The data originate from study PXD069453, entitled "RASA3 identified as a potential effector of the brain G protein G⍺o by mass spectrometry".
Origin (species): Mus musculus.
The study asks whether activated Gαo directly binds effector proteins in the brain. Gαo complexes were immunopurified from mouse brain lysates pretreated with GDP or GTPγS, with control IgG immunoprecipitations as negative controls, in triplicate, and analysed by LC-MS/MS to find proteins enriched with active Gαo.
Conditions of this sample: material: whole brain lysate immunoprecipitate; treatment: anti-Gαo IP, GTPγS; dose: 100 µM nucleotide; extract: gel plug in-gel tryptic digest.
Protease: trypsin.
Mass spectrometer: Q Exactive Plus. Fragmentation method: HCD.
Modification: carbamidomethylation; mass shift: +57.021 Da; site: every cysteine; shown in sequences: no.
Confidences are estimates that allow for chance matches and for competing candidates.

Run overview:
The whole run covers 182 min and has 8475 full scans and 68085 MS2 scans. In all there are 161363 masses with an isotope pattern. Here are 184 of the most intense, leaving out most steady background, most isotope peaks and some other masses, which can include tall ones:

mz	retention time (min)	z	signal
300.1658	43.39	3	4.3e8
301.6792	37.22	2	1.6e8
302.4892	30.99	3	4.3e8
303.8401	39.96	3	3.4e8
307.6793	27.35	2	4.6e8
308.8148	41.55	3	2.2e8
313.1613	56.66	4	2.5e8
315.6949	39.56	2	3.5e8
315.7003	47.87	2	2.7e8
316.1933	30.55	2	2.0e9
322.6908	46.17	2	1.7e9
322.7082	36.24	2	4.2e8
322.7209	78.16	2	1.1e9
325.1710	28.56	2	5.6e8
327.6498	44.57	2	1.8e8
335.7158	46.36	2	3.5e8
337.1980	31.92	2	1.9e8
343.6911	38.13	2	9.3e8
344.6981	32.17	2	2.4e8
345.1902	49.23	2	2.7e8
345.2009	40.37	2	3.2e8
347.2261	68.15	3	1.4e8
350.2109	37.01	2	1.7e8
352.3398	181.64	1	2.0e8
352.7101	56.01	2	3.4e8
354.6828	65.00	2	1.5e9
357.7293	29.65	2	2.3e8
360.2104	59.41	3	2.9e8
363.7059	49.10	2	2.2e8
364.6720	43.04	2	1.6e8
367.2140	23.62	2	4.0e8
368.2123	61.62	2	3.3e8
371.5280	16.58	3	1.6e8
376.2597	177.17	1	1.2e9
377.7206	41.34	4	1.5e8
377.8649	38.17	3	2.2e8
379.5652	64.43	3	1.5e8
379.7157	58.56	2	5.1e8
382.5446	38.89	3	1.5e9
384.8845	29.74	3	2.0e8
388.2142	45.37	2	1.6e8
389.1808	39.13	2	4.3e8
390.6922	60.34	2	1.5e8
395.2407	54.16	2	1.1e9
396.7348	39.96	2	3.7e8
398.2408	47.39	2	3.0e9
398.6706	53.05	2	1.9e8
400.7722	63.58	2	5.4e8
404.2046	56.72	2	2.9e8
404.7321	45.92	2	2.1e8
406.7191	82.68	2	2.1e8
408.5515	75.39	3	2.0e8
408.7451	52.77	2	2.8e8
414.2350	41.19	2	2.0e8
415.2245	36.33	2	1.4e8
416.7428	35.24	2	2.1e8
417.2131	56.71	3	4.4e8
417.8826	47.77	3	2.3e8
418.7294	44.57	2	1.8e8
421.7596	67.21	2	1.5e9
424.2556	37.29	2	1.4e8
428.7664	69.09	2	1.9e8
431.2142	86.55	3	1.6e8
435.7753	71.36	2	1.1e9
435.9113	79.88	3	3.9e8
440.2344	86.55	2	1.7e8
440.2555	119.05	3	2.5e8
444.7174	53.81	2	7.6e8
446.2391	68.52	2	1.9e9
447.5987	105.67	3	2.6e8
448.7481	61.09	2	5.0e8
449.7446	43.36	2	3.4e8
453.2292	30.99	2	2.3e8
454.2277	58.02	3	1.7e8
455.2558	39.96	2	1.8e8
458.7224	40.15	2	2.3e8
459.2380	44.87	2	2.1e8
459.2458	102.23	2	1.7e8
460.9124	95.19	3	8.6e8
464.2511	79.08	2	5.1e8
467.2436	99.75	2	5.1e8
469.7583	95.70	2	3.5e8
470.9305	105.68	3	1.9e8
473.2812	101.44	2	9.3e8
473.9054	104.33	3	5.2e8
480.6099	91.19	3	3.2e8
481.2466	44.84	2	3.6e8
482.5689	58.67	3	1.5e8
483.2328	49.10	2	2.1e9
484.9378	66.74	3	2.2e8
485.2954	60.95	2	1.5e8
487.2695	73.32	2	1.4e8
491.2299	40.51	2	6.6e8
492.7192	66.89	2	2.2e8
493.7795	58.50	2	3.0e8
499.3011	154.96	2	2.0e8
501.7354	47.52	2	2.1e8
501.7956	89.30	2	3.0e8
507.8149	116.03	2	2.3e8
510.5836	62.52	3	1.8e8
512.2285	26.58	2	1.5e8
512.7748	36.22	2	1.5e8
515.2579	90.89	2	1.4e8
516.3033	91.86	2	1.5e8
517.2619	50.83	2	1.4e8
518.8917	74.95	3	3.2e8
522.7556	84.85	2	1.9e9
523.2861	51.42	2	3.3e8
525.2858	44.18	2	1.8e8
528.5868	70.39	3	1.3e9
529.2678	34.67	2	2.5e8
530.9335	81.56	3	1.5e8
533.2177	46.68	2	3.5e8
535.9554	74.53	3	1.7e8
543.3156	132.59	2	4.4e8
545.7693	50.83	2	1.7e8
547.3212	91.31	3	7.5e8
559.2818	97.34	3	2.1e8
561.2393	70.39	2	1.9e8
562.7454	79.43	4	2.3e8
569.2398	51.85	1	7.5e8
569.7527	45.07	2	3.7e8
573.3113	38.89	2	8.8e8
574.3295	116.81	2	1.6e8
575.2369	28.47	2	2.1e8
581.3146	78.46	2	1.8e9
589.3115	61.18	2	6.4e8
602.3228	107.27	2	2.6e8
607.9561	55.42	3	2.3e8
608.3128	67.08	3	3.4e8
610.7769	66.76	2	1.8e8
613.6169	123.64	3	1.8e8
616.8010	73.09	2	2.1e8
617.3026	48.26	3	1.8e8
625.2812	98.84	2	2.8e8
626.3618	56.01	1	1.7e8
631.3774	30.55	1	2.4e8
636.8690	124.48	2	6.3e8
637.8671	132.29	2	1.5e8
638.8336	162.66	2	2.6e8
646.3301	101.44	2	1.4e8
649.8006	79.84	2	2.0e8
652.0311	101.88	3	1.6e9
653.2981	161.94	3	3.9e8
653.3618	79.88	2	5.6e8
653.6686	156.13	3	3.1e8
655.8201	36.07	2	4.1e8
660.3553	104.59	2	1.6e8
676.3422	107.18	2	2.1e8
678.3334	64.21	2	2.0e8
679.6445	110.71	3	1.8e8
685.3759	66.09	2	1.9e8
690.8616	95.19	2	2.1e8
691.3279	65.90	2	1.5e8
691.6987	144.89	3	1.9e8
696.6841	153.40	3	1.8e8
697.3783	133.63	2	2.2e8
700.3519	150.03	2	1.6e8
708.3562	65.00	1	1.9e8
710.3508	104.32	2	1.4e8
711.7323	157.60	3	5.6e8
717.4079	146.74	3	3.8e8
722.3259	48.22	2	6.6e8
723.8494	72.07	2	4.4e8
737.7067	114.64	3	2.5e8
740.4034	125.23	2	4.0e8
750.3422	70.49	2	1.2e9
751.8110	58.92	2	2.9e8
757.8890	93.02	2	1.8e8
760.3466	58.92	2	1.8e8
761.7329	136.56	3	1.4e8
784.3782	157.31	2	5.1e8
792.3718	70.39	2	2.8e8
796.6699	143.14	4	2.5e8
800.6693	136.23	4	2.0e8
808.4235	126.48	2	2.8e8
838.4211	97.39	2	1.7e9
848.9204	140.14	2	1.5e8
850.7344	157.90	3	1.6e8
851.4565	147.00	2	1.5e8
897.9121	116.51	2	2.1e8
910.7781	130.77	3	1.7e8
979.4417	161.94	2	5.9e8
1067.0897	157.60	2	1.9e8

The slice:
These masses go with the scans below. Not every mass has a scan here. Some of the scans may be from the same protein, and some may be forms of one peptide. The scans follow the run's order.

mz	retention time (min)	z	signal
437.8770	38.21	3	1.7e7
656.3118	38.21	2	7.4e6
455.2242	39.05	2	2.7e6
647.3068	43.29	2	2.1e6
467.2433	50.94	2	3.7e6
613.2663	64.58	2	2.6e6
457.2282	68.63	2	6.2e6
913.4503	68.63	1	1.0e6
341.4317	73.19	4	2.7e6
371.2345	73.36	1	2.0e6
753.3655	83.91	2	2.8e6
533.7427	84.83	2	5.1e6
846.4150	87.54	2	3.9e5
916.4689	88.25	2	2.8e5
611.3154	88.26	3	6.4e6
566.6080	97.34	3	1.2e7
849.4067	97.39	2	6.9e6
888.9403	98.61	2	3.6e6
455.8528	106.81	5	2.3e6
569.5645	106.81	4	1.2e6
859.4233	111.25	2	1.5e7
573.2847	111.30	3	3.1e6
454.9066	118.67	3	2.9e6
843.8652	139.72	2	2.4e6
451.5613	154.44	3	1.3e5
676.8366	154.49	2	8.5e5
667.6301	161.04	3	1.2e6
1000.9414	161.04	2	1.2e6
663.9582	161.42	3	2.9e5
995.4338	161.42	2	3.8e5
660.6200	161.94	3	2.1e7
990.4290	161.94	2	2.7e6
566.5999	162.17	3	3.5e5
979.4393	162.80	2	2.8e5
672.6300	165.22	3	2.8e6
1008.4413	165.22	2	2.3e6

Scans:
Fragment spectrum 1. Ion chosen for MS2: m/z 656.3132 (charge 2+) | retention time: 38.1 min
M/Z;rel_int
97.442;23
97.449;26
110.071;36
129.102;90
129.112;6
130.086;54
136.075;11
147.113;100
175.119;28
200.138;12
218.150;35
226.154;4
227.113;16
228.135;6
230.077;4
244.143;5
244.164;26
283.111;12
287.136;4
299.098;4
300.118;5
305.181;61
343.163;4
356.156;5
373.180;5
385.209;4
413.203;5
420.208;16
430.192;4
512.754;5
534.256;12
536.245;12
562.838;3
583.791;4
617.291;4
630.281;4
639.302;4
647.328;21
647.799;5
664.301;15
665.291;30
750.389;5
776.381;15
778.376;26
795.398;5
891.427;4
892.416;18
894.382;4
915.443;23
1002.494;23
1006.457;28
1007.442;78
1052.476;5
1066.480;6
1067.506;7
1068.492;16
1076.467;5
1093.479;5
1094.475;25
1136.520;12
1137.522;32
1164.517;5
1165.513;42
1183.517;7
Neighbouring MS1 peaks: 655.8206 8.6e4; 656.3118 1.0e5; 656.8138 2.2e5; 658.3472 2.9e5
Candidate: SREYQ(deam)LNDSAK
Posterior probability: 0.99
Alternative assignments: -
Protein: Guanine nucleotide-binding protein G(o) subunit alpha (Gnao1, P18872)
Identified fragments: y1-18 (129.102); y1-17 (130.086); imm Y (136.075); y1 (147.113); y2-18 (200.138); y2 (218.150); b2-17 (227.113); internal LN (228.135); internal ND (230.077); b2 (244.143); y3 (305.181); internal LND (343.163); b3-17 (356.156); b3 (373.180); y4 (420.208); internal LNDS (430.192); y5 (534.256); b4 (536.245); y6 (647.328); precursor-17^2 (647.799); b5 (665.291); y7 (776.381); b6 (778.376); b7 (892.416); b8 (1007.442); a9 (1066.480); y9 (1068.492); b9-18 (1076.467); b9 (1094.475); a10 (1137.522); b10 (1165.513)

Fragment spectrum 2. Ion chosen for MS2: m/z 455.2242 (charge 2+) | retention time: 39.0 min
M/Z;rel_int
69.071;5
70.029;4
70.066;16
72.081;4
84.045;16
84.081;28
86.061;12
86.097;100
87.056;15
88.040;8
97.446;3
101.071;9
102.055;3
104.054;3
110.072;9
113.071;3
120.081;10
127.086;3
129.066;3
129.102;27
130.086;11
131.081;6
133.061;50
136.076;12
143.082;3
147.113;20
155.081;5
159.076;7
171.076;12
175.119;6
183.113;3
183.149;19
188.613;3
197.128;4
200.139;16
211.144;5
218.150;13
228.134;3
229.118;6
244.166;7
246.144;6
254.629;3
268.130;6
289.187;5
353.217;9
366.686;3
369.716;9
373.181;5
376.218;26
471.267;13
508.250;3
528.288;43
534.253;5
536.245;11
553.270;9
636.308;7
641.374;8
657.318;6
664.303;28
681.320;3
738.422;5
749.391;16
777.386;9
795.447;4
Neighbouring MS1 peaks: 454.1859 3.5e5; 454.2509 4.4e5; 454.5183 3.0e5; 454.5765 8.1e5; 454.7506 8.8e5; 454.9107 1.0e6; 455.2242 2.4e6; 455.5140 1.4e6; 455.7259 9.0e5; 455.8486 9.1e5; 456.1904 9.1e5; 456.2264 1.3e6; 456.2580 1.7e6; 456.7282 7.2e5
Candidate: SREYQLN
Posterior probability: 0.90
Alternative assignments: -
Protein: Guanine nucleotide-binding protein G(o) subunit alpha (Gnao1, P18872) (or a close relative)
Identified fragments: imm E-18 (84.045); imm L/I (86.097); imm N (87.056); imm Q (101.071); imm E (102.055); y1 (133.061); imm Y (136.076); y2-18 (228.134); y2-17 (229.118); y2 (246.144); b3 (373.181); a4 (508.250); internal EYQL (534.253); b4 (536.245); a5 (636.308); b5 (664.303); a6 (749.391); b6 (777.386)

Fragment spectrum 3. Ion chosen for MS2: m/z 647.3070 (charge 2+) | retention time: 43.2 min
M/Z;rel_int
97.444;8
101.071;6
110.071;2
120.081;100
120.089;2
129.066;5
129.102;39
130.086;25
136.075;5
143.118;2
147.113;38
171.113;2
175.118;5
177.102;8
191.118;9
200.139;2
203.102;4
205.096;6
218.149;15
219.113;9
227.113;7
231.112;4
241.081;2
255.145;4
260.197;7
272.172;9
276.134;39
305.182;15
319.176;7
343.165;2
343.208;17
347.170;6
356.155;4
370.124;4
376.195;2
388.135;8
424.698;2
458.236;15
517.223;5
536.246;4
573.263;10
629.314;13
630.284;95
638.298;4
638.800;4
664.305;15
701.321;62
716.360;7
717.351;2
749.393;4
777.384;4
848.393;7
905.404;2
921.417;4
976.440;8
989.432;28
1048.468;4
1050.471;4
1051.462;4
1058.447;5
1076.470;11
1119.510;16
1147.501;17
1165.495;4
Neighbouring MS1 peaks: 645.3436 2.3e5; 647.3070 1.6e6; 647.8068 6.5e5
Relative to scan 1, the neutral mass is about 18.01 Da lighter. The peaks in common include scan 1's b4, y1, y2 and y3. Shifted by that mass: scan 1's b8 to 989.432, b9 to 1076.470, b10 to 1147.501, y9 to 1050.471.
Candidate: SREYQLN(-nh3)DSAK
Posterior probability: 0.75
Alternative assignments: something else (0.25)
Protein: Guanine nucleotide-binding protein G(o) subunit alpha (Gnao1, P18872), if the peptide is right
Identified fragments: imm Q (101.071); y1-18 (129.102); y1-17 (130.086); imm Y (136.075); y1 (147.113); y2-18 (200.139); y2 (218.149); b2-17 (227.113); y3 (305.182); b3-17 (356.155); y5 (517.223); b4 (536.246); precursor-18^2 (638.298); precursor-17^2 (638.800); b5 (664.305); a6 (749.393); b6 (777.384); b8 (989.432); a9 (1048.468); y9 (1050.471); b9-18 (1058.447); b9 (1076.470); a10 (1119.510); b10 (1147.501)

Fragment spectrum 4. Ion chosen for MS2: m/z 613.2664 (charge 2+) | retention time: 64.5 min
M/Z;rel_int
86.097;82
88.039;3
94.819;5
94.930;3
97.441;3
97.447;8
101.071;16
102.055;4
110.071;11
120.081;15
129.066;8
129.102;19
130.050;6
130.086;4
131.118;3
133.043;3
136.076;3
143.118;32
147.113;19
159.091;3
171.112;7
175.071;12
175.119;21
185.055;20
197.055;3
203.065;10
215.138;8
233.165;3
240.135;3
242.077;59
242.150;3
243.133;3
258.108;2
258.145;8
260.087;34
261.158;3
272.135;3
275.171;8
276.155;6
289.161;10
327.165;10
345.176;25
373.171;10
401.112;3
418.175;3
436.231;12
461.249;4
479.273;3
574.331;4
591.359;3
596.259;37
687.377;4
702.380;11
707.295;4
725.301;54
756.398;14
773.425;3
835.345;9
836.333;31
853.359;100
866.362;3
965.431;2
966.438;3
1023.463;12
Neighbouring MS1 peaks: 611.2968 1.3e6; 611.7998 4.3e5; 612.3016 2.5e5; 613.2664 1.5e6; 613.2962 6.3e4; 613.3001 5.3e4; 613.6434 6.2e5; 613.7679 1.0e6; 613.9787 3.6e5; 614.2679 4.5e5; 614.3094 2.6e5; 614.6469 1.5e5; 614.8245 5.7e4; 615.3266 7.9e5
Candidate: DSGIQECFNR
Posterior probability: 0.99
Alternative assignments: -
Protein: Guanine nucleotide-binding protein G(o) subunit alpha (Gnao1, P18872)
Identified fragments: imm L/I (86.097); a1 (88.039); imm Q (101.071); imm E (102.055); imm F (120.081); imm C(cam) (133.043); internal GI-28 (143.118); internal GI (171.112); a2 (175.071); y1 (175.119); b2-18 (185.055); b2 (203.065); internal SGI-18 (240.135); b3-18 (242.077); internal IQ (242.150); internal QE (258.108); internal SGI (258.145); b3 (260.087); y2-17 (272.135); y2 (289.161); a4 (345.176); b4 (373.171); y6-18^2 (418.175); y3 (436.231); y4 (596.259); y5-18 (707.295); y5 (725.301); y6-18 (835.345); y6-17 (836.333); y6 (853.359); y7 (966.438); y8 (1023.463)

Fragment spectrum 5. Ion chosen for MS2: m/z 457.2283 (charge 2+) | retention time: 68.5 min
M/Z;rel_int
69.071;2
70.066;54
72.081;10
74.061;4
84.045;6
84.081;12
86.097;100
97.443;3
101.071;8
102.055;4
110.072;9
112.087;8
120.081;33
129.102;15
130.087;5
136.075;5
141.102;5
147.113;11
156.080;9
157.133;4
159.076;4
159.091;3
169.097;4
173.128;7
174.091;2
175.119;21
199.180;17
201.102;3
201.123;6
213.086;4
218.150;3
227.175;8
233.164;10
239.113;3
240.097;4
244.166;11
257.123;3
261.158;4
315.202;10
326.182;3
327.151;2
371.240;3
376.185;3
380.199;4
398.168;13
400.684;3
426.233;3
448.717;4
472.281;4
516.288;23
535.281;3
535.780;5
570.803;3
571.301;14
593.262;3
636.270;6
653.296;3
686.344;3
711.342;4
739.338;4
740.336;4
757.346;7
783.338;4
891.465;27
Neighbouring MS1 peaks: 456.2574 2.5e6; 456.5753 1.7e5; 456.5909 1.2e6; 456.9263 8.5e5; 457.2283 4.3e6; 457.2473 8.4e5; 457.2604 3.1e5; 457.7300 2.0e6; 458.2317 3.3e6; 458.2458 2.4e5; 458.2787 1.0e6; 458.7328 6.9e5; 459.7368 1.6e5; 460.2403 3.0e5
Candidate: LFDVGGQR, carrying a sodium ion in place of a proton (+21.982 Da) at an undetermined site
Posterior probability: 0.90
Alternative assignments: -
Protein: Guanine nucleotide-binding protein G(o) subunit alpha (Gnao1, P18872)
Identified fragments: imm V (72.081); imm Q-17 (84.045); imm L/I (86.097); imm Q (101.071); imm R-17 (112.087); imm F (120.081); y1 (175.119); a2 (233.164); b2 (261.158); y6^2 (327.151); b3 (398.168); y7^2 (400.684); precursor-17^2 (448.717); y5 (516.288); b6-18 (593.262); y6-17 (636.270); y6 (653.296); a7 (711.342); b7 (739.338); y7-17 (783.338)

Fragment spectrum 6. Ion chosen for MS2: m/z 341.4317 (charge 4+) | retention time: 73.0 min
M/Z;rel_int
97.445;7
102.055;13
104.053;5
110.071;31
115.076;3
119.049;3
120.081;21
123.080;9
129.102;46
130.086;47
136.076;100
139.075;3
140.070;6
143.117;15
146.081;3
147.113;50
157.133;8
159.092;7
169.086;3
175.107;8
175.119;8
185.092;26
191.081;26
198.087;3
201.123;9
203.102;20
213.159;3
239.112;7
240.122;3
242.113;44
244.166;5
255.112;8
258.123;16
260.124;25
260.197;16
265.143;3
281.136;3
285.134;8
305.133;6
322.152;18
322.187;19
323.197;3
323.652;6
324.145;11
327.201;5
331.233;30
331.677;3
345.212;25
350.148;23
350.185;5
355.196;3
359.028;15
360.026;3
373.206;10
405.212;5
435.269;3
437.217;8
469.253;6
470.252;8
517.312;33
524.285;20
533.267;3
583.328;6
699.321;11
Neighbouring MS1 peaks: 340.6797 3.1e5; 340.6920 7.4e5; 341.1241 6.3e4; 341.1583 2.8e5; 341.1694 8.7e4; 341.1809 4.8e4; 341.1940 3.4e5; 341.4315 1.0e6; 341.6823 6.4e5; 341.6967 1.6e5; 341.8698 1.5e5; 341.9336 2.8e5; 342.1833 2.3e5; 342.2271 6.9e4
Candidate: TTGIVETHFT(-h2o)FK
Posterior probability: 0.30
Alternative assignments: something else (0.70)
Protein: Guanine nucleotide-binding protein G(o) subunit alpha (Gnao1, P18872) (or a close relative), if the peptide is right
Identified fragments: imm E (102.055); imm H (110.071); imm F (120.081); y1-18 (129.102); y1-17 (130.086); y1 (147.113); a2 (175.107); b2-18 (185.092); b2 (203.102); b3-18 (242.113); b3 (260.124); a4 (345.212); b4-18 (355.196); b4 (373.206); y7-18^2 (437.217); y4 (524.285)

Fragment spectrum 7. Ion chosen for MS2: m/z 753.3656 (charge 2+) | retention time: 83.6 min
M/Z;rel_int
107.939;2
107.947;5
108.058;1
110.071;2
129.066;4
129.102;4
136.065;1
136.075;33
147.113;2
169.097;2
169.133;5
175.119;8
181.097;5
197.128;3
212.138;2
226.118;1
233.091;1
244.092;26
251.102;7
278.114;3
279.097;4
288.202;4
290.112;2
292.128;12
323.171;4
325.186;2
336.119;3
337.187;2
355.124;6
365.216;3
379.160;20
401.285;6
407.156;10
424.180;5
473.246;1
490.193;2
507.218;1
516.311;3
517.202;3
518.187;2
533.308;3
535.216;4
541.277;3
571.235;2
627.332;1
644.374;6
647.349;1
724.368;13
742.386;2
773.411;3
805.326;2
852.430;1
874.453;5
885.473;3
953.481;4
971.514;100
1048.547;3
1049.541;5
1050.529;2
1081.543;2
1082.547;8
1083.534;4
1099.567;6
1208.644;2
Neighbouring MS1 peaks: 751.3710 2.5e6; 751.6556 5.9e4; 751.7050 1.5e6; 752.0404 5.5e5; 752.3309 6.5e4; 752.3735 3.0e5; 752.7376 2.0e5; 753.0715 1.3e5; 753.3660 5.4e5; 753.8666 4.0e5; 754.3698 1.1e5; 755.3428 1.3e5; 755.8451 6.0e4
Candidate: AGDYQPTEQDILR
Posterior probability: 0.99
Alternative assignments: -
Protein: Guanine nucleotide-binding protein G(o) subunit alpha (Gnao1, P18872)
Identified fragments: b2 (129.066); imm Y (136.075); y1 (175.119); internal QP (226.118); b3 (244.092); internal DY-28 (251.102); internal DY (279.097); y2 (288.202); internal YQ (292.128); internal GDY (336.119); a4 (379.160); y3 (401.285); b4 (407.156); a5 (507.218); y4 (516.311); b5-18 (517.202); b5-17 (518.187); b5 (535.216); y9-18^2 (541.277); internal PTEQD (571.235); y5 (644.374); y6 (773.411); y7 (874.453); y8 (971.514); y9-17 (1082.547); y9 (1099.567)

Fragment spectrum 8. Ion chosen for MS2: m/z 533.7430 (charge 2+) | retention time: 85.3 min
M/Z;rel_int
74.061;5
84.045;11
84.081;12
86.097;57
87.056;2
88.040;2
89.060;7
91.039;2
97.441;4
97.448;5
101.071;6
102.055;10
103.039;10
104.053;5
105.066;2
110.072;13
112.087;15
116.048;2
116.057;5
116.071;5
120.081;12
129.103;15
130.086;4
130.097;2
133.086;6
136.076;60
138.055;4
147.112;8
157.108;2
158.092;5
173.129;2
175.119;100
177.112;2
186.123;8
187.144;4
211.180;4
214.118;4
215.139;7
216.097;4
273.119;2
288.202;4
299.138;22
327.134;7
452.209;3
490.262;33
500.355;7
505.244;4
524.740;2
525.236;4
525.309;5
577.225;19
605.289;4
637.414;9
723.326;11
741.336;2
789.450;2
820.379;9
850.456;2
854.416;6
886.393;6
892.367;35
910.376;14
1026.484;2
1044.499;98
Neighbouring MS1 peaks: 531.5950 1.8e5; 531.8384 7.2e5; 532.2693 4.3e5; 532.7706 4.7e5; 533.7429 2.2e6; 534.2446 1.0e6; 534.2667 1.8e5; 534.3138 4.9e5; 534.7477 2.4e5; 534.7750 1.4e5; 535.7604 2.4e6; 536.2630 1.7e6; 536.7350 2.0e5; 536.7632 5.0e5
Candidate: YYLDSLDR plus a sodium ion in place of a proton (+21.982 Da), site not determined
Posterior probability: 0.90
Alternative assignments: -
Protein: Guanine nucleotide-binding protein G(o) subunit alpha (Gnao1, P18872)
Identified fragments: imm L/I (86.097); imm D (88.040); imm R-17 (112.087); imm Y (136.076); y1-18 (157.108); y1-17 (158.092); y1 (175.119); y2-17 (273.119); a2 (299.138); b2 (327.134); y7^2 (452.209); y4 (490.262); precursor-18^2 (524.740); precursor-17^2 (525.236); b4 (577.225); y6-17 (723.326); y7-17 (886.393); b7 (892.367)

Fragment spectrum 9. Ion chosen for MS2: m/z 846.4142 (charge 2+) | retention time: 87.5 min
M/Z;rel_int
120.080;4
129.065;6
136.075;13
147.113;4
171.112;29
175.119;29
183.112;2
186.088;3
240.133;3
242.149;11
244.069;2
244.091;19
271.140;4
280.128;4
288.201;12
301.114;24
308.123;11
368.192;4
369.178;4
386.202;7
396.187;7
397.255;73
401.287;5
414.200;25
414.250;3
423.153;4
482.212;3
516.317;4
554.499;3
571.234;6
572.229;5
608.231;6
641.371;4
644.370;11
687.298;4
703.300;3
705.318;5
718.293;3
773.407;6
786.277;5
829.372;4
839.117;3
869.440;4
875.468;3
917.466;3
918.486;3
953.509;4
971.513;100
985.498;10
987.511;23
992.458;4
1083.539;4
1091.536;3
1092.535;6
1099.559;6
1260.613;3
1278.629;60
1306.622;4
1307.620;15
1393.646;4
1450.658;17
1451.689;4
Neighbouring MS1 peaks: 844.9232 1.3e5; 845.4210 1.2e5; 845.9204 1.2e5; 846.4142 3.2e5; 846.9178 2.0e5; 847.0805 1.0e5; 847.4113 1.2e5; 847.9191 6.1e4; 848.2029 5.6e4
Candidate: no peptide assigned

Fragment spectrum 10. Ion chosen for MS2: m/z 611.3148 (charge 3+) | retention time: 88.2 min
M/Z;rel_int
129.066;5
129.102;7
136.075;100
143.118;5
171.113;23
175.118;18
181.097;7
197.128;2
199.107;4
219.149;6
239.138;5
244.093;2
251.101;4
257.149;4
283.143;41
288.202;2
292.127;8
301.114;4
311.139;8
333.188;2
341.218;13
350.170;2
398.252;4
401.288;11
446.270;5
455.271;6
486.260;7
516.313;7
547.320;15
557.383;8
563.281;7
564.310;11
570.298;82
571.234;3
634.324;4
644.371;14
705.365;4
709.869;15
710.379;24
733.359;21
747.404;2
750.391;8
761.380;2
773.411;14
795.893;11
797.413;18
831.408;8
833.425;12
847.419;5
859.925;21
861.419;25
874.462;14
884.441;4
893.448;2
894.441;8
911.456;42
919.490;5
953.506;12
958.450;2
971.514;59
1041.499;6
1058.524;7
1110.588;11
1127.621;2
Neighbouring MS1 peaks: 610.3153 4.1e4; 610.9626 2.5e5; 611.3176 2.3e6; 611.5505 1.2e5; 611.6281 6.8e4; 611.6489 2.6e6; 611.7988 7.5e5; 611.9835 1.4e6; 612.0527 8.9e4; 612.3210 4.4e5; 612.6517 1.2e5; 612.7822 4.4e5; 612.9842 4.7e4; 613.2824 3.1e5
Compared with scan 7, the neutral mass is about 326.21 Da heavier. Recurring here: scan 7's y1, y2, y3, y4, y5, y6, y7 and y8. Shifted by that mass: scan 7's b2 to 455.271 (b5 here), b3 to 570.298 (b6 here), b4 to 733.359 (b7 here), b5 to 861.419 (b8 here).
Candidate: RIGAGDYQPTEQDILR
Posterior probability: 0.99
Alternative assignments: -
Protein: Guanine nucleotide-binding protein G(o) subunit alpha (Gnao1, P18872)
Identified fragments: internal GA (129.066); imm Y (136.075); internal IG-28 (143.118); internal IG (171.113); y1 (175.118); internal PT-18 (181.097); internal PT (199.107); internal QD (244.093); y2 (288.202); internal YQ (292.127); internal GAGD (301.114); b4 (398.252); y3 (401.288); b5 (455.271); y8^2 (486.260); y4 (516.313); b6 (570.298); internal PTEQD (571.234); y5 (644.371); a7 (705.365); b7 (733.359); y6 (773.411); a8 (833.425); b8 (861.419); y7 (874.462); y8-18 (953.506); y8 (971.514); b10-18 (1041.499)

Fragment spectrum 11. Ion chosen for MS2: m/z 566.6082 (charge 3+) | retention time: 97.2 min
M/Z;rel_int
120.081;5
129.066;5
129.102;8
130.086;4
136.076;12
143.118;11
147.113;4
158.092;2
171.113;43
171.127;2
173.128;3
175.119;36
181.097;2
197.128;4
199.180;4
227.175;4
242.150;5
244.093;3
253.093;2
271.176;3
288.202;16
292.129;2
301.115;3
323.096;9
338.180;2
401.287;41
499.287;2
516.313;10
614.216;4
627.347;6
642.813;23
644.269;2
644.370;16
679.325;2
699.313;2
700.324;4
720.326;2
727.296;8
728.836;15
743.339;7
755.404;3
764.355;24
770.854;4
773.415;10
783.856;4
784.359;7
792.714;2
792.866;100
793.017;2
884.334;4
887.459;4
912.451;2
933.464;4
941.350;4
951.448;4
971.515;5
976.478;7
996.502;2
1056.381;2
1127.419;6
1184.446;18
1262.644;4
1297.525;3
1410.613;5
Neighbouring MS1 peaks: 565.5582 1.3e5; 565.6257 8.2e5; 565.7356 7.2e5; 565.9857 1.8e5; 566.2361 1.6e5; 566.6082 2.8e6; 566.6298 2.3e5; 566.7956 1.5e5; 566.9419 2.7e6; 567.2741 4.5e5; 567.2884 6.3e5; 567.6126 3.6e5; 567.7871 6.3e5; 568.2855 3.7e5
Compared with scan 10, this peptide measures about 134.12 Da lighter. Shared peaks include scan 10's y1, y2, y3, y4, y5, y6 and y8. Shifted by that mass: scan 10's b8 to 727.296 (b7 here).
Candidate: IGAGDYQPTEQDILR with a sodium ion in place of a proton (+21.982 Da) (unlocalised)
Posterior probability: 0.90
Alternative assignments: -
Protein: Guanine nucleotide-binding protein G(o) subunit alpha (Gnao1, P18872)
Identified fragments: internal GA (129.066); imm Y (136.076); a2 (143.118); y1-17 (158.092); b2 (171.113); y1 (175.119); internal IL-28 (199.180); internal IL (227.175); b3 (242.150); internal QD (244.093); y2-17 (271.176); y2 (288.202); internal YQ (292.129); internal GAGD(na) (323.096); y3 (401.287); y4-17 (499.287); y4 (516.313); y5-17 (627.347); y5 (644.370); y11^2 (700.324); y12-17^2 (720.326); b7 (727.296); y12^2 (728.836); y6-18 (755.404); y13^2 (764.355); y6 (773.415); y14-18^2 (783.856); y14-17^2 (784.359); y14^2 (792.866); y8 (971.515); y10 (1262.644); b12 (1297.525); b13 (1410.613)

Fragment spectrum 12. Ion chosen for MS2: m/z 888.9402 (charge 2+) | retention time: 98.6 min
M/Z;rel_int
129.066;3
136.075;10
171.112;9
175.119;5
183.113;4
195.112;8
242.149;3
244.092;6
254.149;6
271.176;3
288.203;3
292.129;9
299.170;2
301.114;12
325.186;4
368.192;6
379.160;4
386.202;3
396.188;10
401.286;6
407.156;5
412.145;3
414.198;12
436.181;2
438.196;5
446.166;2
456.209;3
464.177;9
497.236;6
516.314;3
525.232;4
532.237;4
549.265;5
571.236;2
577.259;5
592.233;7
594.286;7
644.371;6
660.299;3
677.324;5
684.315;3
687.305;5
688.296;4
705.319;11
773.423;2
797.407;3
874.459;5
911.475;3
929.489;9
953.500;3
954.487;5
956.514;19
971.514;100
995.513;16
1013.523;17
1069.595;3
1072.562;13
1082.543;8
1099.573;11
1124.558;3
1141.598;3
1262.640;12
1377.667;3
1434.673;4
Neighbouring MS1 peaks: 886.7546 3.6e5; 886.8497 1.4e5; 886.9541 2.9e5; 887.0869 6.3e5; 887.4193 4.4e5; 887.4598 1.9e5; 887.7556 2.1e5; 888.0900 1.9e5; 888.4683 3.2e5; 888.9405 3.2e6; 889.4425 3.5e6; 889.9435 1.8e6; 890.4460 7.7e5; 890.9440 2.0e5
Candidate: IGAGDYQTPEQDILRT
Posterior probability: 0.40
Alternative assignments: IGAGDYQPTEQDILRT (0.35); something else (0.25)
The order of two neighbouring residues is in doubt.
Identified fragments, taking the likeliest candidate: internal GA (129.066); imm Y (136.075); b2 (171.112); b3 (242.149); internal QD (244.092); a4 (271.176); internal YQ (292.129); b4 (299.170); internal GAGD (301.114); a5 (386.202); b5-18 (396.188); internal DYQ (407.156); b5 (414.198); internal QTPE (456.209); internal GDYQ (464.177); a6 (549.265); b6 (577.259); a7 (677.324); b7-18 (687.305); b7-17 (688.296); b7 (705.319); y7 (874.459); y8-18 (953.500); y8-17 (954.487); y8 (971.514); y9 (1072.562)

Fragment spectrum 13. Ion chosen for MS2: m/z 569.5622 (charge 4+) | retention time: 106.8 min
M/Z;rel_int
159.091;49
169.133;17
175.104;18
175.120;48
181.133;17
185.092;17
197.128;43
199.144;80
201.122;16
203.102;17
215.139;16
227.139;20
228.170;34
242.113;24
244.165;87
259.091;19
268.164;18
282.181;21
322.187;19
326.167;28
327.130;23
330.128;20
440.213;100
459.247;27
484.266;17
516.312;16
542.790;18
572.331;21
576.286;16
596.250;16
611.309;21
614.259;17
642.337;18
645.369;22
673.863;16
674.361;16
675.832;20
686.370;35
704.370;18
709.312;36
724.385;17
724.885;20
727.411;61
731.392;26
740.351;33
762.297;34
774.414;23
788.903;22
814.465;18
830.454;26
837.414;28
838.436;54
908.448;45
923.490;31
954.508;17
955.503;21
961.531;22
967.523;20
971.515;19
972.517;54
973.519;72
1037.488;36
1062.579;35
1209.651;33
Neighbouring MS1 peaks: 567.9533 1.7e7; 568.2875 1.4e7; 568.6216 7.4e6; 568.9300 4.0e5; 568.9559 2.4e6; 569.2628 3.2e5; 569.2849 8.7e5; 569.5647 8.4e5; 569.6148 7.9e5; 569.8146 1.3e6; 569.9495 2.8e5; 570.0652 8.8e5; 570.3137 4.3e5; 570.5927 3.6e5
Candidate: VKTTGIVETHFTFKNLHFR
Posterior probability: 0.99
Alternative assignments: -
Protein: Guanine nucleotide-binding protein G(o) subunit alpha (Gnao1, P18872)
Identified fragments: y1 (175.120); b2 (228.170); y2 (322.187); y3 (459.247); y4 (572.331); y10^2 (673.863); y10^2 13C (674.361); y5 (686.370); y11^2 (724.385); y11^2 13C (724.885); b13^2 (731.392); y12^2 (788.903); y6 (814.465); y13^2 (838.436); y15^2 (923.490); y7 (961.531); y8 (1062.579); y9 (1209.651)

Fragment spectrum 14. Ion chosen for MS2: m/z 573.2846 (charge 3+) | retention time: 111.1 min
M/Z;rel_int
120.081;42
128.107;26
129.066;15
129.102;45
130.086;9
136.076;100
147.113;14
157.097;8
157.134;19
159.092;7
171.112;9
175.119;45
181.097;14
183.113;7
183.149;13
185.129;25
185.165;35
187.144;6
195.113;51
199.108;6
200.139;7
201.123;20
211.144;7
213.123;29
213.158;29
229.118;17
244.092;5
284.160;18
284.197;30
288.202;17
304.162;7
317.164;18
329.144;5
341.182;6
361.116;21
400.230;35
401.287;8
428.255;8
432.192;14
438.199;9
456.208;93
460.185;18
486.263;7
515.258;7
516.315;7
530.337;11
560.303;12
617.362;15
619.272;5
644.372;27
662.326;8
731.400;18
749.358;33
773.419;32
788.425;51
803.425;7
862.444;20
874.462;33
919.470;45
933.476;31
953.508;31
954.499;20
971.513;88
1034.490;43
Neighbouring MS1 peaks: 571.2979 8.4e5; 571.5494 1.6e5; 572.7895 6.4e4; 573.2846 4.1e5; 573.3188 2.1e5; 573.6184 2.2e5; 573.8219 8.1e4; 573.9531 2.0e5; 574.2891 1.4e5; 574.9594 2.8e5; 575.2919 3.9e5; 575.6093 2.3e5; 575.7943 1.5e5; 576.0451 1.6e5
Relative to scan 11, this peptide measures about 20.03 Da heavier. Recurring here: scan 11's y1, y2, y3, y4, y5, y6 and y8.
Candidate: (ac)-IGAGDYQPTEQDILR
Posterior probability: 0.85
Alternative assignments: something else (0.15)
Protein: Guanine nucleotide-binding protein G(o) subunit alpha (Gnao1, P18872)
Identified fragments: a1 (128.107); internal GA (129.066); imm Y (136.076); internal PT-28 (171.112); y1 (175.119); internal PT-18 (181.097); a2 (185.129); b2-18 (195.113); internal PT (199.108); internal DI-28 (201.123); b2 (213.123); internal DI (229.118); internal QD (244.092); b3 (284.160); y2 (288.202); b4 (341.182); y3 (401.287); b5-18 (438.199); b5 (456.208); y8^2 (486.263); y4 (516.315); b6 (619.272); y5 (644.372); y6 (773.419); y7 (874.462); y8-18 (953.508); y8 (971.513)

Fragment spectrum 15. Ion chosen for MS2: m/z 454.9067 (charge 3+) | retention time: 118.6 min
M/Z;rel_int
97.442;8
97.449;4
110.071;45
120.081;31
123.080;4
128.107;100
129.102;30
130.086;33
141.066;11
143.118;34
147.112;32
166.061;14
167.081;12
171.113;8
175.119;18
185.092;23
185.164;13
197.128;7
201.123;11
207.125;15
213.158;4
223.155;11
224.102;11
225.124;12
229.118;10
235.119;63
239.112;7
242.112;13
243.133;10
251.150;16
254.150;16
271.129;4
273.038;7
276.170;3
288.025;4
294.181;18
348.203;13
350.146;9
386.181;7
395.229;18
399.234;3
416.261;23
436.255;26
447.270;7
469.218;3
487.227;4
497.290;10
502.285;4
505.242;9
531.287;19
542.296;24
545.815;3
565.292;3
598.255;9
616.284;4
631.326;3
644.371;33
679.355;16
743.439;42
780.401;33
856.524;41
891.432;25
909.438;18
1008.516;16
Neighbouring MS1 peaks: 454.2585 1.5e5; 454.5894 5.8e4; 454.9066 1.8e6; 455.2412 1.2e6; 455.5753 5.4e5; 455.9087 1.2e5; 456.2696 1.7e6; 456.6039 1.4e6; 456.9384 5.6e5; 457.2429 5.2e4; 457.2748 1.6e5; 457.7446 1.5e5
Candidate: TT(-h2o)GIVETHFTFK
Posterior probability: 0.70
Alternative assignments: T(-h2o)TGIVETHFTFK (0.20)
The peaks do not settle the modification site.
Protein: Guanine nucleotide-binding protein G(o) subunit alpha (Gnao1, P18872) (or a close relative)
Identified fragments, taking the likeliest candidate: imm H (110.071); imm F (120.081); y1-18 (129.102); y1-17 (130.086); y1 (147.112); b2-18 (167.081); b2 (185.092); b3-18 (224.102); b3 (242.112); internal T(-h2o)GI (254.150); y2-18 (276.170); y2 (294.181); internal THF (386.181); y3 (395.229); b5-18 (436.255); internal THFT (487.227); y4 (542.296); b6-18 (565.292); y11^2 (631.326); y5 (679.355); y6 (780.401); y7-18 (891.432); y7 (909.438); y8 (1008.516)

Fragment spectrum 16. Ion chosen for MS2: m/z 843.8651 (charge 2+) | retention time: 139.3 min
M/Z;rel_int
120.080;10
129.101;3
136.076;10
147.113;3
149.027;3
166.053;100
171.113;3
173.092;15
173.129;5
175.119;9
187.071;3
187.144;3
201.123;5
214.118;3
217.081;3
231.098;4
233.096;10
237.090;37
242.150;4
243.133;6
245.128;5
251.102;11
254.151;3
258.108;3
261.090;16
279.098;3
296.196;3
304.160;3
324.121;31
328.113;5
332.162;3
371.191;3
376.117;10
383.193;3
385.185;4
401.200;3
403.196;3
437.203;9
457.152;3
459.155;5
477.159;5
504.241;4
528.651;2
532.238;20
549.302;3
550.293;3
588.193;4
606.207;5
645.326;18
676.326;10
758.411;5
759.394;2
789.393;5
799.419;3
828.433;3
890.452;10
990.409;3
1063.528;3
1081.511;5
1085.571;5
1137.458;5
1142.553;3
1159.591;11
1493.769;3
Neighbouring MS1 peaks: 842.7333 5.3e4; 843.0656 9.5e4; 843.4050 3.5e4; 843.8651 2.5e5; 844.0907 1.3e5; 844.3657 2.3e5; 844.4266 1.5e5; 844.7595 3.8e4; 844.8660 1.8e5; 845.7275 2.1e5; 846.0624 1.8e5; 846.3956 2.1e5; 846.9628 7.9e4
Candidate: MEDTEPFSAELLSAM(ox)
Posterior probability: 0.99
Alternative assignments: -
Protein: Guanine nucleotide-binding protein G(o) subunit alpha (Gnao1, P18872)
Identified fragments: imm F (120.080); y1 (166.053); y2-64 (173.092); internal LS-28 (173.129); internal LS (201.123); internal DT (217.081); internal TE (231.098); a2 (233.096); y2 (237.090); internal EL (243.133); internal PF (245.128); b2 (261.090); y3 (324.121); internal PFS (332.162); b3 (376.117); internal SAEL (401.200); internal PFSA (403.196); y4 (437.203); b4-18 (459.155); b4 (477.159); internal PFSAE (532.238); y5 (550.293); b5-18 (588.193); b5 (606.207); internal PFSAEL (645.326); y10 (1081.511)

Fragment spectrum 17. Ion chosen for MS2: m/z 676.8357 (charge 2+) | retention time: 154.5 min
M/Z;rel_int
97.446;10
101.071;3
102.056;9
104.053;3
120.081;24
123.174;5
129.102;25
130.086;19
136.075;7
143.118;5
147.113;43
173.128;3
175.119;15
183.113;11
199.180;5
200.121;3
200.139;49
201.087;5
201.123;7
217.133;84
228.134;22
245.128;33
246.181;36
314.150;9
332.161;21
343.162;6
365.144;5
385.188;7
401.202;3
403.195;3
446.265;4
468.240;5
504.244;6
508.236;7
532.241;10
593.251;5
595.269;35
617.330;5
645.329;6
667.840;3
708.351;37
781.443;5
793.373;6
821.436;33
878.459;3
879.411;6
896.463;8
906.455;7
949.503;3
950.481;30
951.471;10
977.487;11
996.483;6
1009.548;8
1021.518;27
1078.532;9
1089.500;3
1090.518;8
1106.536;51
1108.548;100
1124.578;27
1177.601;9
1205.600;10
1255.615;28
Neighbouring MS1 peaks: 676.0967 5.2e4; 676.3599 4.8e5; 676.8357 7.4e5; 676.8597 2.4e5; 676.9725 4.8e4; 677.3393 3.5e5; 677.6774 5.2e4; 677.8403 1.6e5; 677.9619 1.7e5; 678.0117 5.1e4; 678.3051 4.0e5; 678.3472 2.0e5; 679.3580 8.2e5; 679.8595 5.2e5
Candidate: PFSAELLSAMMR
Posterior probability: 0.99
Alternative assignments: -
Protein: Guanine nucleotide-binding protein G(o) subunit alpha (Gnao1, P18872)
Identified fragments: imm E (102.056); imm M (104.053); imm F (120.081); internal LS-28 (173.128); y1 (175.119); internal LS-18 (183.113); internal AE (201.087); internal LS (201.123); a2 (217.133); b2 (245.128); b3-18 (314.150); b3 (332.161); b4-18 (385.188); internal SAEL (401.202); b4 (403.195); a5 (504.244); y4 (508.236); b5 (532.241); y5 (595.269); a6 (617.330); b6 (645.329); precursor-18^2 (667.840); y6 (708.351); y7 (821.436); y8 (950.481); y9 (1021.518); y10 (1108.548); y11 (1255.615)

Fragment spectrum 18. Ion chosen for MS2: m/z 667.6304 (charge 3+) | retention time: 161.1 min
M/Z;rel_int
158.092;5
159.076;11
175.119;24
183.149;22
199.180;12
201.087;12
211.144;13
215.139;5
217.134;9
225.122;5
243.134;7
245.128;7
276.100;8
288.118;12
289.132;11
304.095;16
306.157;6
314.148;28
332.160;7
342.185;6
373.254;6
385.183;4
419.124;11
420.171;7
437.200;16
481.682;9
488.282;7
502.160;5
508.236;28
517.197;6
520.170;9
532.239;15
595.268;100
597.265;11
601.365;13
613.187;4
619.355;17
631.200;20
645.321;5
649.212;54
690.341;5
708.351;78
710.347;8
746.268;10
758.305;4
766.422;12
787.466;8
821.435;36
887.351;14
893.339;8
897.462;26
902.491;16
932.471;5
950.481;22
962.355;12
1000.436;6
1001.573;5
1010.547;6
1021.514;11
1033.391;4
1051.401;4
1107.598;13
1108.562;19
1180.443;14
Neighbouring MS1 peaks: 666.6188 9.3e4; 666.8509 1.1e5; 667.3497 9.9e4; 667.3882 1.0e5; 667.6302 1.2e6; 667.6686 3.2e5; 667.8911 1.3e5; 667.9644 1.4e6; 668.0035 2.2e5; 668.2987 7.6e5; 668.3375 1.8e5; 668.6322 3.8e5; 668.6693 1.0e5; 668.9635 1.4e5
Compared with scan 17, this peptide measures about 648.21 Da heavier. Recurring here: scan 17's y1, y4, y5, y6, y7, y8 and y9. Shifted by that mass: that scan's b2 to 893.339 (b7 here), b4 to 1051.401 (b9 here), b5 to 1180.443 (b10 here).
Candidate: (carb)-MEDTEPFSAELLSAMMR
Posterior probability: 0.85
Alternative assignments: something else (0.15)
Protein: Guanine nucleotide-binding protein G(o) subunit alpha (Gnao1, P18872)
Identified fragments: y1-17 (158.092); internal SA (159.076); y1 (175.119); internal AE (201.087); internal EL-28 (215.139); internal PF-28 (217.134); internal EL-18 (225.122); internal EL (243.134); internal PF (245.128); a2 (276.100); internal SAE (288.118); y2-17 (289.132); b2 (304.095); y2 (306.157); internal PFS-18 (314.148); internal PFS (332.160); b3 (419.124); y3-17 (420.171); y3 (437.200); b4-18 (502.160); y4 (508.236); b4 (520.170); internal PFSAE (532.239); y5 (595.268); b5-18 (631.200); internal PFSAEL (645.321); b5 (649.212); y6-18 (690.341); y6 (708.351); b6 (746.268); y7 (821.435); b7 (893.339); y8-18 (932.471); y8 (950.481); b8-18 (962.355); y9 (1021.514); b9-18 (1033.391); b9 (1051.401); b10 (1180.443)

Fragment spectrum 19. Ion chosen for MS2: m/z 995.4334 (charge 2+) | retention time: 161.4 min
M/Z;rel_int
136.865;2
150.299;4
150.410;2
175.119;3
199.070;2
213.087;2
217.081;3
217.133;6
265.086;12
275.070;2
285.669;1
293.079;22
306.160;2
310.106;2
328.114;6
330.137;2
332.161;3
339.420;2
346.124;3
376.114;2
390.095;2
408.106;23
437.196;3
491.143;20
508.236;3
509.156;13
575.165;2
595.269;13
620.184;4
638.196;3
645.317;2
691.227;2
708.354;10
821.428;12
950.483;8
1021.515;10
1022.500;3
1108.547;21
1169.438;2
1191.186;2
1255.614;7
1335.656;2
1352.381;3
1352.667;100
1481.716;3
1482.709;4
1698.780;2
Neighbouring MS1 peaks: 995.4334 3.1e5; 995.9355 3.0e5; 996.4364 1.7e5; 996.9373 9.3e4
Against scan 18, this peptide measures about 11.02 Da lighter. Shared peaks include that scan's y2, y3, y4, y5, y6, y7, y8 and y9. Shifted by that mass: that scan's b2 to 293.079, b3 to 408.106, b4 to 509.156, b5 to 638.196, b10 to 1169.438.
Candidate: M(diox)EDTEPFSAELLSAMMR
Posterior probability: 0.85
Alternative assignments: something else (0.15)
Protein: Guanine nucleotide-binding protein G(o) subunit alpha (Gnao1, P18872)
Identified fragments: y1 (175.119); internal DT-18 (199.070); internal DT (217.081); a2 (265.086); b2-18 (275.070); b2 (293.079); y2 (306.160); internal EDT-18 (328.114); internal PFS (332.161); internal EDT (346.124); b3-18 (390.095); b3 (408.106); y3 (437.196); b4-18 (491.143); y4 (508.236); b4 (509.156); y5 (595.269); b5-18 (620.184); b5 (638.196); y6 (708.354); y7 (821.428); y8 (950.483); y9 (1021.515); y10 (1108.547); b10 (1169.438); y11 (1255.614); y12-17 (1335.656); y12 (1352.667); y13 (1481.716); y13 13C (1482.709)

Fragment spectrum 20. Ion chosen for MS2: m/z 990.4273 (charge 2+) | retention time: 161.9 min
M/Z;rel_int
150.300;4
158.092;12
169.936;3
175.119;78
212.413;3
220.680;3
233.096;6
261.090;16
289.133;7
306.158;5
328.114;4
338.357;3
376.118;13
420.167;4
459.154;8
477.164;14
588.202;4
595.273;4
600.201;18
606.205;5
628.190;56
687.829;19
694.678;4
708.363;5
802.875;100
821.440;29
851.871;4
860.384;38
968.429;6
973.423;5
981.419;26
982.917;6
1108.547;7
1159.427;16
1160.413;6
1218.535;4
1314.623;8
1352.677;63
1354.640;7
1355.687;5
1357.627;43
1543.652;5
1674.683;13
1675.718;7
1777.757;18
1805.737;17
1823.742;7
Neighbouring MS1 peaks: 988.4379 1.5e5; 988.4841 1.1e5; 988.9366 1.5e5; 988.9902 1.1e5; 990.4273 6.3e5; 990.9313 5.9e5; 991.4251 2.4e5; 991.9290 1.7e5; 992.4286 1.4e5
Against scan 19, this peptide measures about 10.01 Da lighter. The peaks in common include that scan's y1, y2, y5, y6, y7, y10 and y12. Moved by the same mass: scan 19's b5 to 628.190, b10 to 1159.427.
Candidate: MEDTEPFSAELLSAMMR + a sodium ion in place of a proton (+21.982 Da) (site open)
Posterior probability: 0.90
Alternative assignments: -
Protein: Guanine nucleotide-binding protein G(o) subunit alpha (Gnao1, P18872)
Identified fragments: y1-17 (158.092); y1 (175.119); a2 (233.096); b2 (261.090); y2-17 (289.133); y2 (306.158); b3 (376.118); y3-17 (420.167); b4-18 (459.154); b4 (477.164); y5 (595.273); b5 (628.190); y6 (708.363); y14^2 (802.875); y7 (821.440); y15-17^2 (851.871); y15^2 (860.384); precursor-18^2 (981.419); y10 (1108.547); b10 (1159.427); y12 (1352.677); b14 (1543.652); b15 (1674.683); a16 (1777.757); b16 (1805.737)

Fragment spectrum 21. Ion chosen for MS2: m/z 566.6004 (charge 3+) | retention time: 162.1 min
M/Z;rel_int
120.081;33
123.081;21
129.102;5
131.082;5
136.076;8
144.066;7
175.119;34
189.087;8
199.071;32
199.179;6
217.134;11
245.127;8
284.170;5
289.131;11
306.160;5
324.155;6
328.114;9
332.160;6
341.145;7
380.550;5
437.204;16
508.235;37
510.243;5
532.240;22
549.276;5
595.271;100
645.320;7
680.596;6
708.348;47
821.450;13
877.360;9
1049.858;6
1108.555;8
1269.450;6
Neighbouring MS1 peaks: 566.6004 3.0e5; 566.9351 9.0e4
Against scan 17, this peptide measures about 345.12 Da heavier. The peaks in common include scan 17's y1, y4, y5, y6, y7 and y10. Shifted by that mass: scan 17's b5 to 877.360 (b8 here).
Candidate: DTEPFSAELLSAMMR
Posterior probability: 0.99
Alternative assignments: -
Protein: Guanine nucleotide-binding protein G(o) subunit alpha (Gnao1, P18872)
Identified fragments: imm F (120.081); y1 (175.119); a2 (189.087); b2-18 (199.071); internal PF-28 (217.134); internal PF (245.127); y2-17 (289.131); y2 (306.160); b3-18 (328.114); internal PFS (332.160); y3 (437.204); y4 (508.235); internal PFSAE (532.240); y5 (595.271); y6 (708.348); y7 (821.450); b8 (877.360); y10 (1108.555)

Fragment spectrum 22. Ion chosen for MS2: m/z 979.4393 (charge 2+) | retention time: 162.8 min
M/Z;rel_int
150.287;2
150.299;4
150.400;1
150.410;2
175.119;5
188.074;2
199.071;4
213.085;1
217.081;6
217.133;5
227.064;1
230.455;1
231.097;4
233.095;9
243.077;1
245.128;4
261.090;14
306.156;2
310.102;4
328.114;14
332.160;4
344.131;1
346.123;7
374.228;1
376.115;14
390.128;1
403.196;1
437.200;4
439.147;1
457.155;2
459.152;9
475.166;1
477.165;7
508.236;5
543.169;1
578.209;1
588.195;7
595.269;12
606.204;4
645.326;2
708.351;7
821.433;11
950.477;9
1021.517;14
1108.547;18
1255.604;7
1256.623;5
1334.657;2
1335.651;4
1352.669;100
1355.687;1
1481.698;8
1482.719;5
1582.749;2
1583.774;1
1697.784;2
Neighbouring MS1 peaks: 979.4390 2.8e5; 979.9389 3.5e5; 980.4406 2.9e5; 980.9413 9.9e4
Relative to scan 20, this peptide measures about 21.98 Da lighter. The peaks in common include that scan's b4, y1, y2, y5, y6, y7, y10 and y12. Moved by the same mass: that scan's b5 to 606.204.
Candidate: MEDTEPFSAELLSAMMR
Posterior probability: 0.99
Alternative assignments: -
Protein: Guanine nucleotide-binding protein G(o) subunit alpha (Gnao1, P18872)
Identified fragments: y1 (175.119); internal DT-18 (199.071); internal TE-18 (213.085); internal DT (217.081); internal PF-28 (217.133); internal TE (231.097); a2 (233.095); b2-18 (243.077); internal PF (245.128); b2 (261.090); y2 (306.156); internal EDT-18 (328.114); internal PFS (332.160); internal EDT (346.123); b3 (376.115); internal PFSA (403.196); y3 (437.200); b4-18 (459.152); internal EDTE (475.166); b4 (477.165); y4 (508.236); a5 (578.209); b5-18 (588.195); y5 (595.269); b5 (606.204); internal PFSAEL (645.326); y6 (708.351); y7 (821.433); y8 (950.477); y9 (1021.517); y10 (1108.547); y11 (1255.604); y12-18 (1334.657); y12-17 (1335.651); y12 (1352.669); y13 (1481.698); y14 (1582.749); y15 (1697.784)

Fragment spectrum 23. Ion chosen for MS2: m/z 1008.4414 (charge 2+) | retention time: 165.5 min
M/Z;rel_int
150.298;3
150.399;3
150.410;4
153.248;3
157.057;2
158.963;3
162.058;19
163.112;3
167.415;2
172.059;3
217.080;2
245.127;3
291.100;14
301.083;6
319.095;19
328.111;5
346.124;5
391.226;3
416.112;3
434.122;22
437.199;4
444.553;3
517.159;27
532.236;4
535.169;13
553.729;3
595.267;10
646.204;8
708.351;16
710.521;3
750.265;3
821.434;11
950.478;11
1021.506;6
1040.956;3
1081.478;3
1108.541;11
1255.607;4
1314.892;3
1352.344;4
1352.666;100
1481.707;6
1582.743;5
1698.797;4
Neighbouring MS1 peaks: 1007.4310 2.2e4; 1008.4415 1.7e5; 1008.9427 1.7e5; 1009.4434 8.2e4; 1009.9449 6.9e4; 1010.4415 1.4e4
Relative to scan 22, this peptide measures about 58.00 Da heavier. Shared peaks include scan 22's y7, y8, y9, y10, y11, y12, y13 and y14. Moved by the same mass: scan 22's b2 to 319.095, b3 to 434.122, b4 to 535.169.
Candidate: (ac)-M(ox)EDTEPFSAELLSAMMR
Posterior probability: 0.85
Alternative assignments: something else (0.15)
Protein: Guanine nucleotide-binding protein G(o) subunit alpha (Gnao1, P18872)
Identified fragments: a1 (162.058); internal DT (217.080); internal PF (245.127); a2 (291.100); b2-18 (301.083); b2 (319.095); internal EDT-18 (328.111); internal EDT (346.124); b3-18 (416.112); b3 (434.122); y3 (437.199); b4-18 (517.159); internal PFSAE (532.236); b4 (535.169); y5 (595.267); b5-18 (646.204); y6 (708.351); y7 (821.434); y8 (950.478); y9 (1021.506); y10 (1108.541); y11 (1255.607); y12 (1352.666); y13 (1481.707); y14 (1582.743)

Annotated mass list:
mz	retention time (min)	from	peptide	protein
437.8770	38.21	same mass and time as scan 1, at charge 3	SREYQ(deam)LNDSAK	Gnao1
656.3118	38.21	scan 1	SREYQ(deam)LNDSAK	Gnao1
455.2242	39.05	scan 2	SREYQLN	Gnao1 (or a close relative)
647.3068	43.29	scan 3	SREYQLN(-nh3)DSAK (uncertain)	Gnao1, if the peptide is right
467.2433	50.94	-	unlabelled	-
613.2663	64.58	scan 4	DSGIQECFNR	Gnao1
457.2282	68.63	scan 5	LFDVGGQR + a sodium ion in place of a proton (+21.982 Da) (site open)	Gnao1
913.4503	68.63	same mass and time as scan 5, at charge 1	LFDVGGQR, carrying a sodium ion in place of a proton (+21.982 Da) at an undetermined site	Gnao1
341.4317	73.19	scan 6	TTGIVETHFT(-h2o)FK (only a guess)	Gnao1 (or a close relative), if the peptide is right
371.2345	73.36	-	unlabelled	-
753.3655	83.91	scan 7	AGDYQPTEQDILR	Gnao1
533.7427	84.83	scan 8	YYLDSLDR, carrying a sodium ion in place of a proton (+21.982 Da) at an undetermined site	Gnao1
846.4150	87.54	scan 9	unlabelled	-
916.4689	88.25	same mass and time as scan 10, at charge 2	RIGAGDYQPTEQDILR	Gnao1
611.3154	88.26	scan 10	RIGAGDYQPTEQDILR	Gnao1
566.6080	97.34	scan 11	IGAGDYQPTEQDILR with a sodium ion in place of a proton (+21.982 Da) (unlocalised)	Gnao1
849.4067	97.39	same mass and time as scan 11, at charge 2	IGAGDYQPTEQDILR with a sodium ion in place of a proton (+21.982 Da) (unlocalised)	Gnao1
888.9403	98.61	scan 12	IGAGDYQTPEQDILRT (only a guess)	-
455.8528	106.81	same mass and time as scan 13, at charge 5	VKTTGIVETHFTFKNLHFR	Gnao1
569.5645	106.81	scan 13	VKTTGIVETHFTFKNLHFR	Gnao1
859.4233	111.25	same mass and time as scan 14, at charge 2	(ac)-IGAGDYQPTEQDILR	Gnao1
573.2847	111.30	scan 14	(ac)-IGAGDYQPTEQDILR	Gnao1
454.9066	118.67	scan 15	TT(-h2o)GIVETHFTFK (site uncertain)	Gnao1 (or a close relative)
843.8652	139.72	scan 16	MEDTEPFSAELLSAM(ox)	Gnao1
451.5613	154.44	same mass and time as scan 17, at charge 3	PFSAELLSAMMR	Gnao1
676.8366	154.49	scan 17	PFSAELLSAMMR	Gnao1
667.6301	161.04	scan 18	(carb)-MEDTEPFSAELLSAMMR	Gnao1
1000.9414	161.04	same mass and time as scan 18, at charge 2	(carb)-MEDTEPFSAELLSAMMR	Gnao1
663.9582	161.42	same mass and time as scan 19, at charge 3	M(diox)EDTEPFSAELLSAMMR	Gnao1
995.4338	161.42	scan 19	M(diox)EDTEPFSAELLSAMMR	Gnao1
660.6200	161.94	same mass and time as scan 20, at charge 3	MEDTEPFSAELLSAMMR, carrying a sodium ion in place of a proton (+21.982 Da) at an undetermined site	Gnao1
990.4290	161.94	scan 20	MEDTEPFSAELLSAMMR + a sodium ion in place of a proton (+21.982 Da) (site open)	Gnao1
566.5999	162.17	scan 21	DTEPFSAELLSAMMR	Gnao1
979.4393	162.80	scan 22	MEDTEPFSAELLSAMMR	Gnao1
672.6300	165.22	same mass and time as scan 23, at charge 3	(ac)-M(ox)EDTEPFSAELLSAMMR	Gnao1
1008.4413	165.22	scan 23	(ac)-M(ox)EDTEPFSAELLSAMMR	Gnao1

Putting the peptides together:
- Scans 1, 2, 4, 5, 7, 8, 10, 11, 13, 14, 15, 16, 17, 18, 19, 20, 21, 22 and 23: 14 peptides of Guanine nucleotide-binding protein G(o) subunit alpha (Gnao1, P18872). These scans cover residues 114-130, 134-177 and 180-206 of its 354 residues. 2 of the peptides could also come from a close relative. Scans 3 and 6 may belong here too.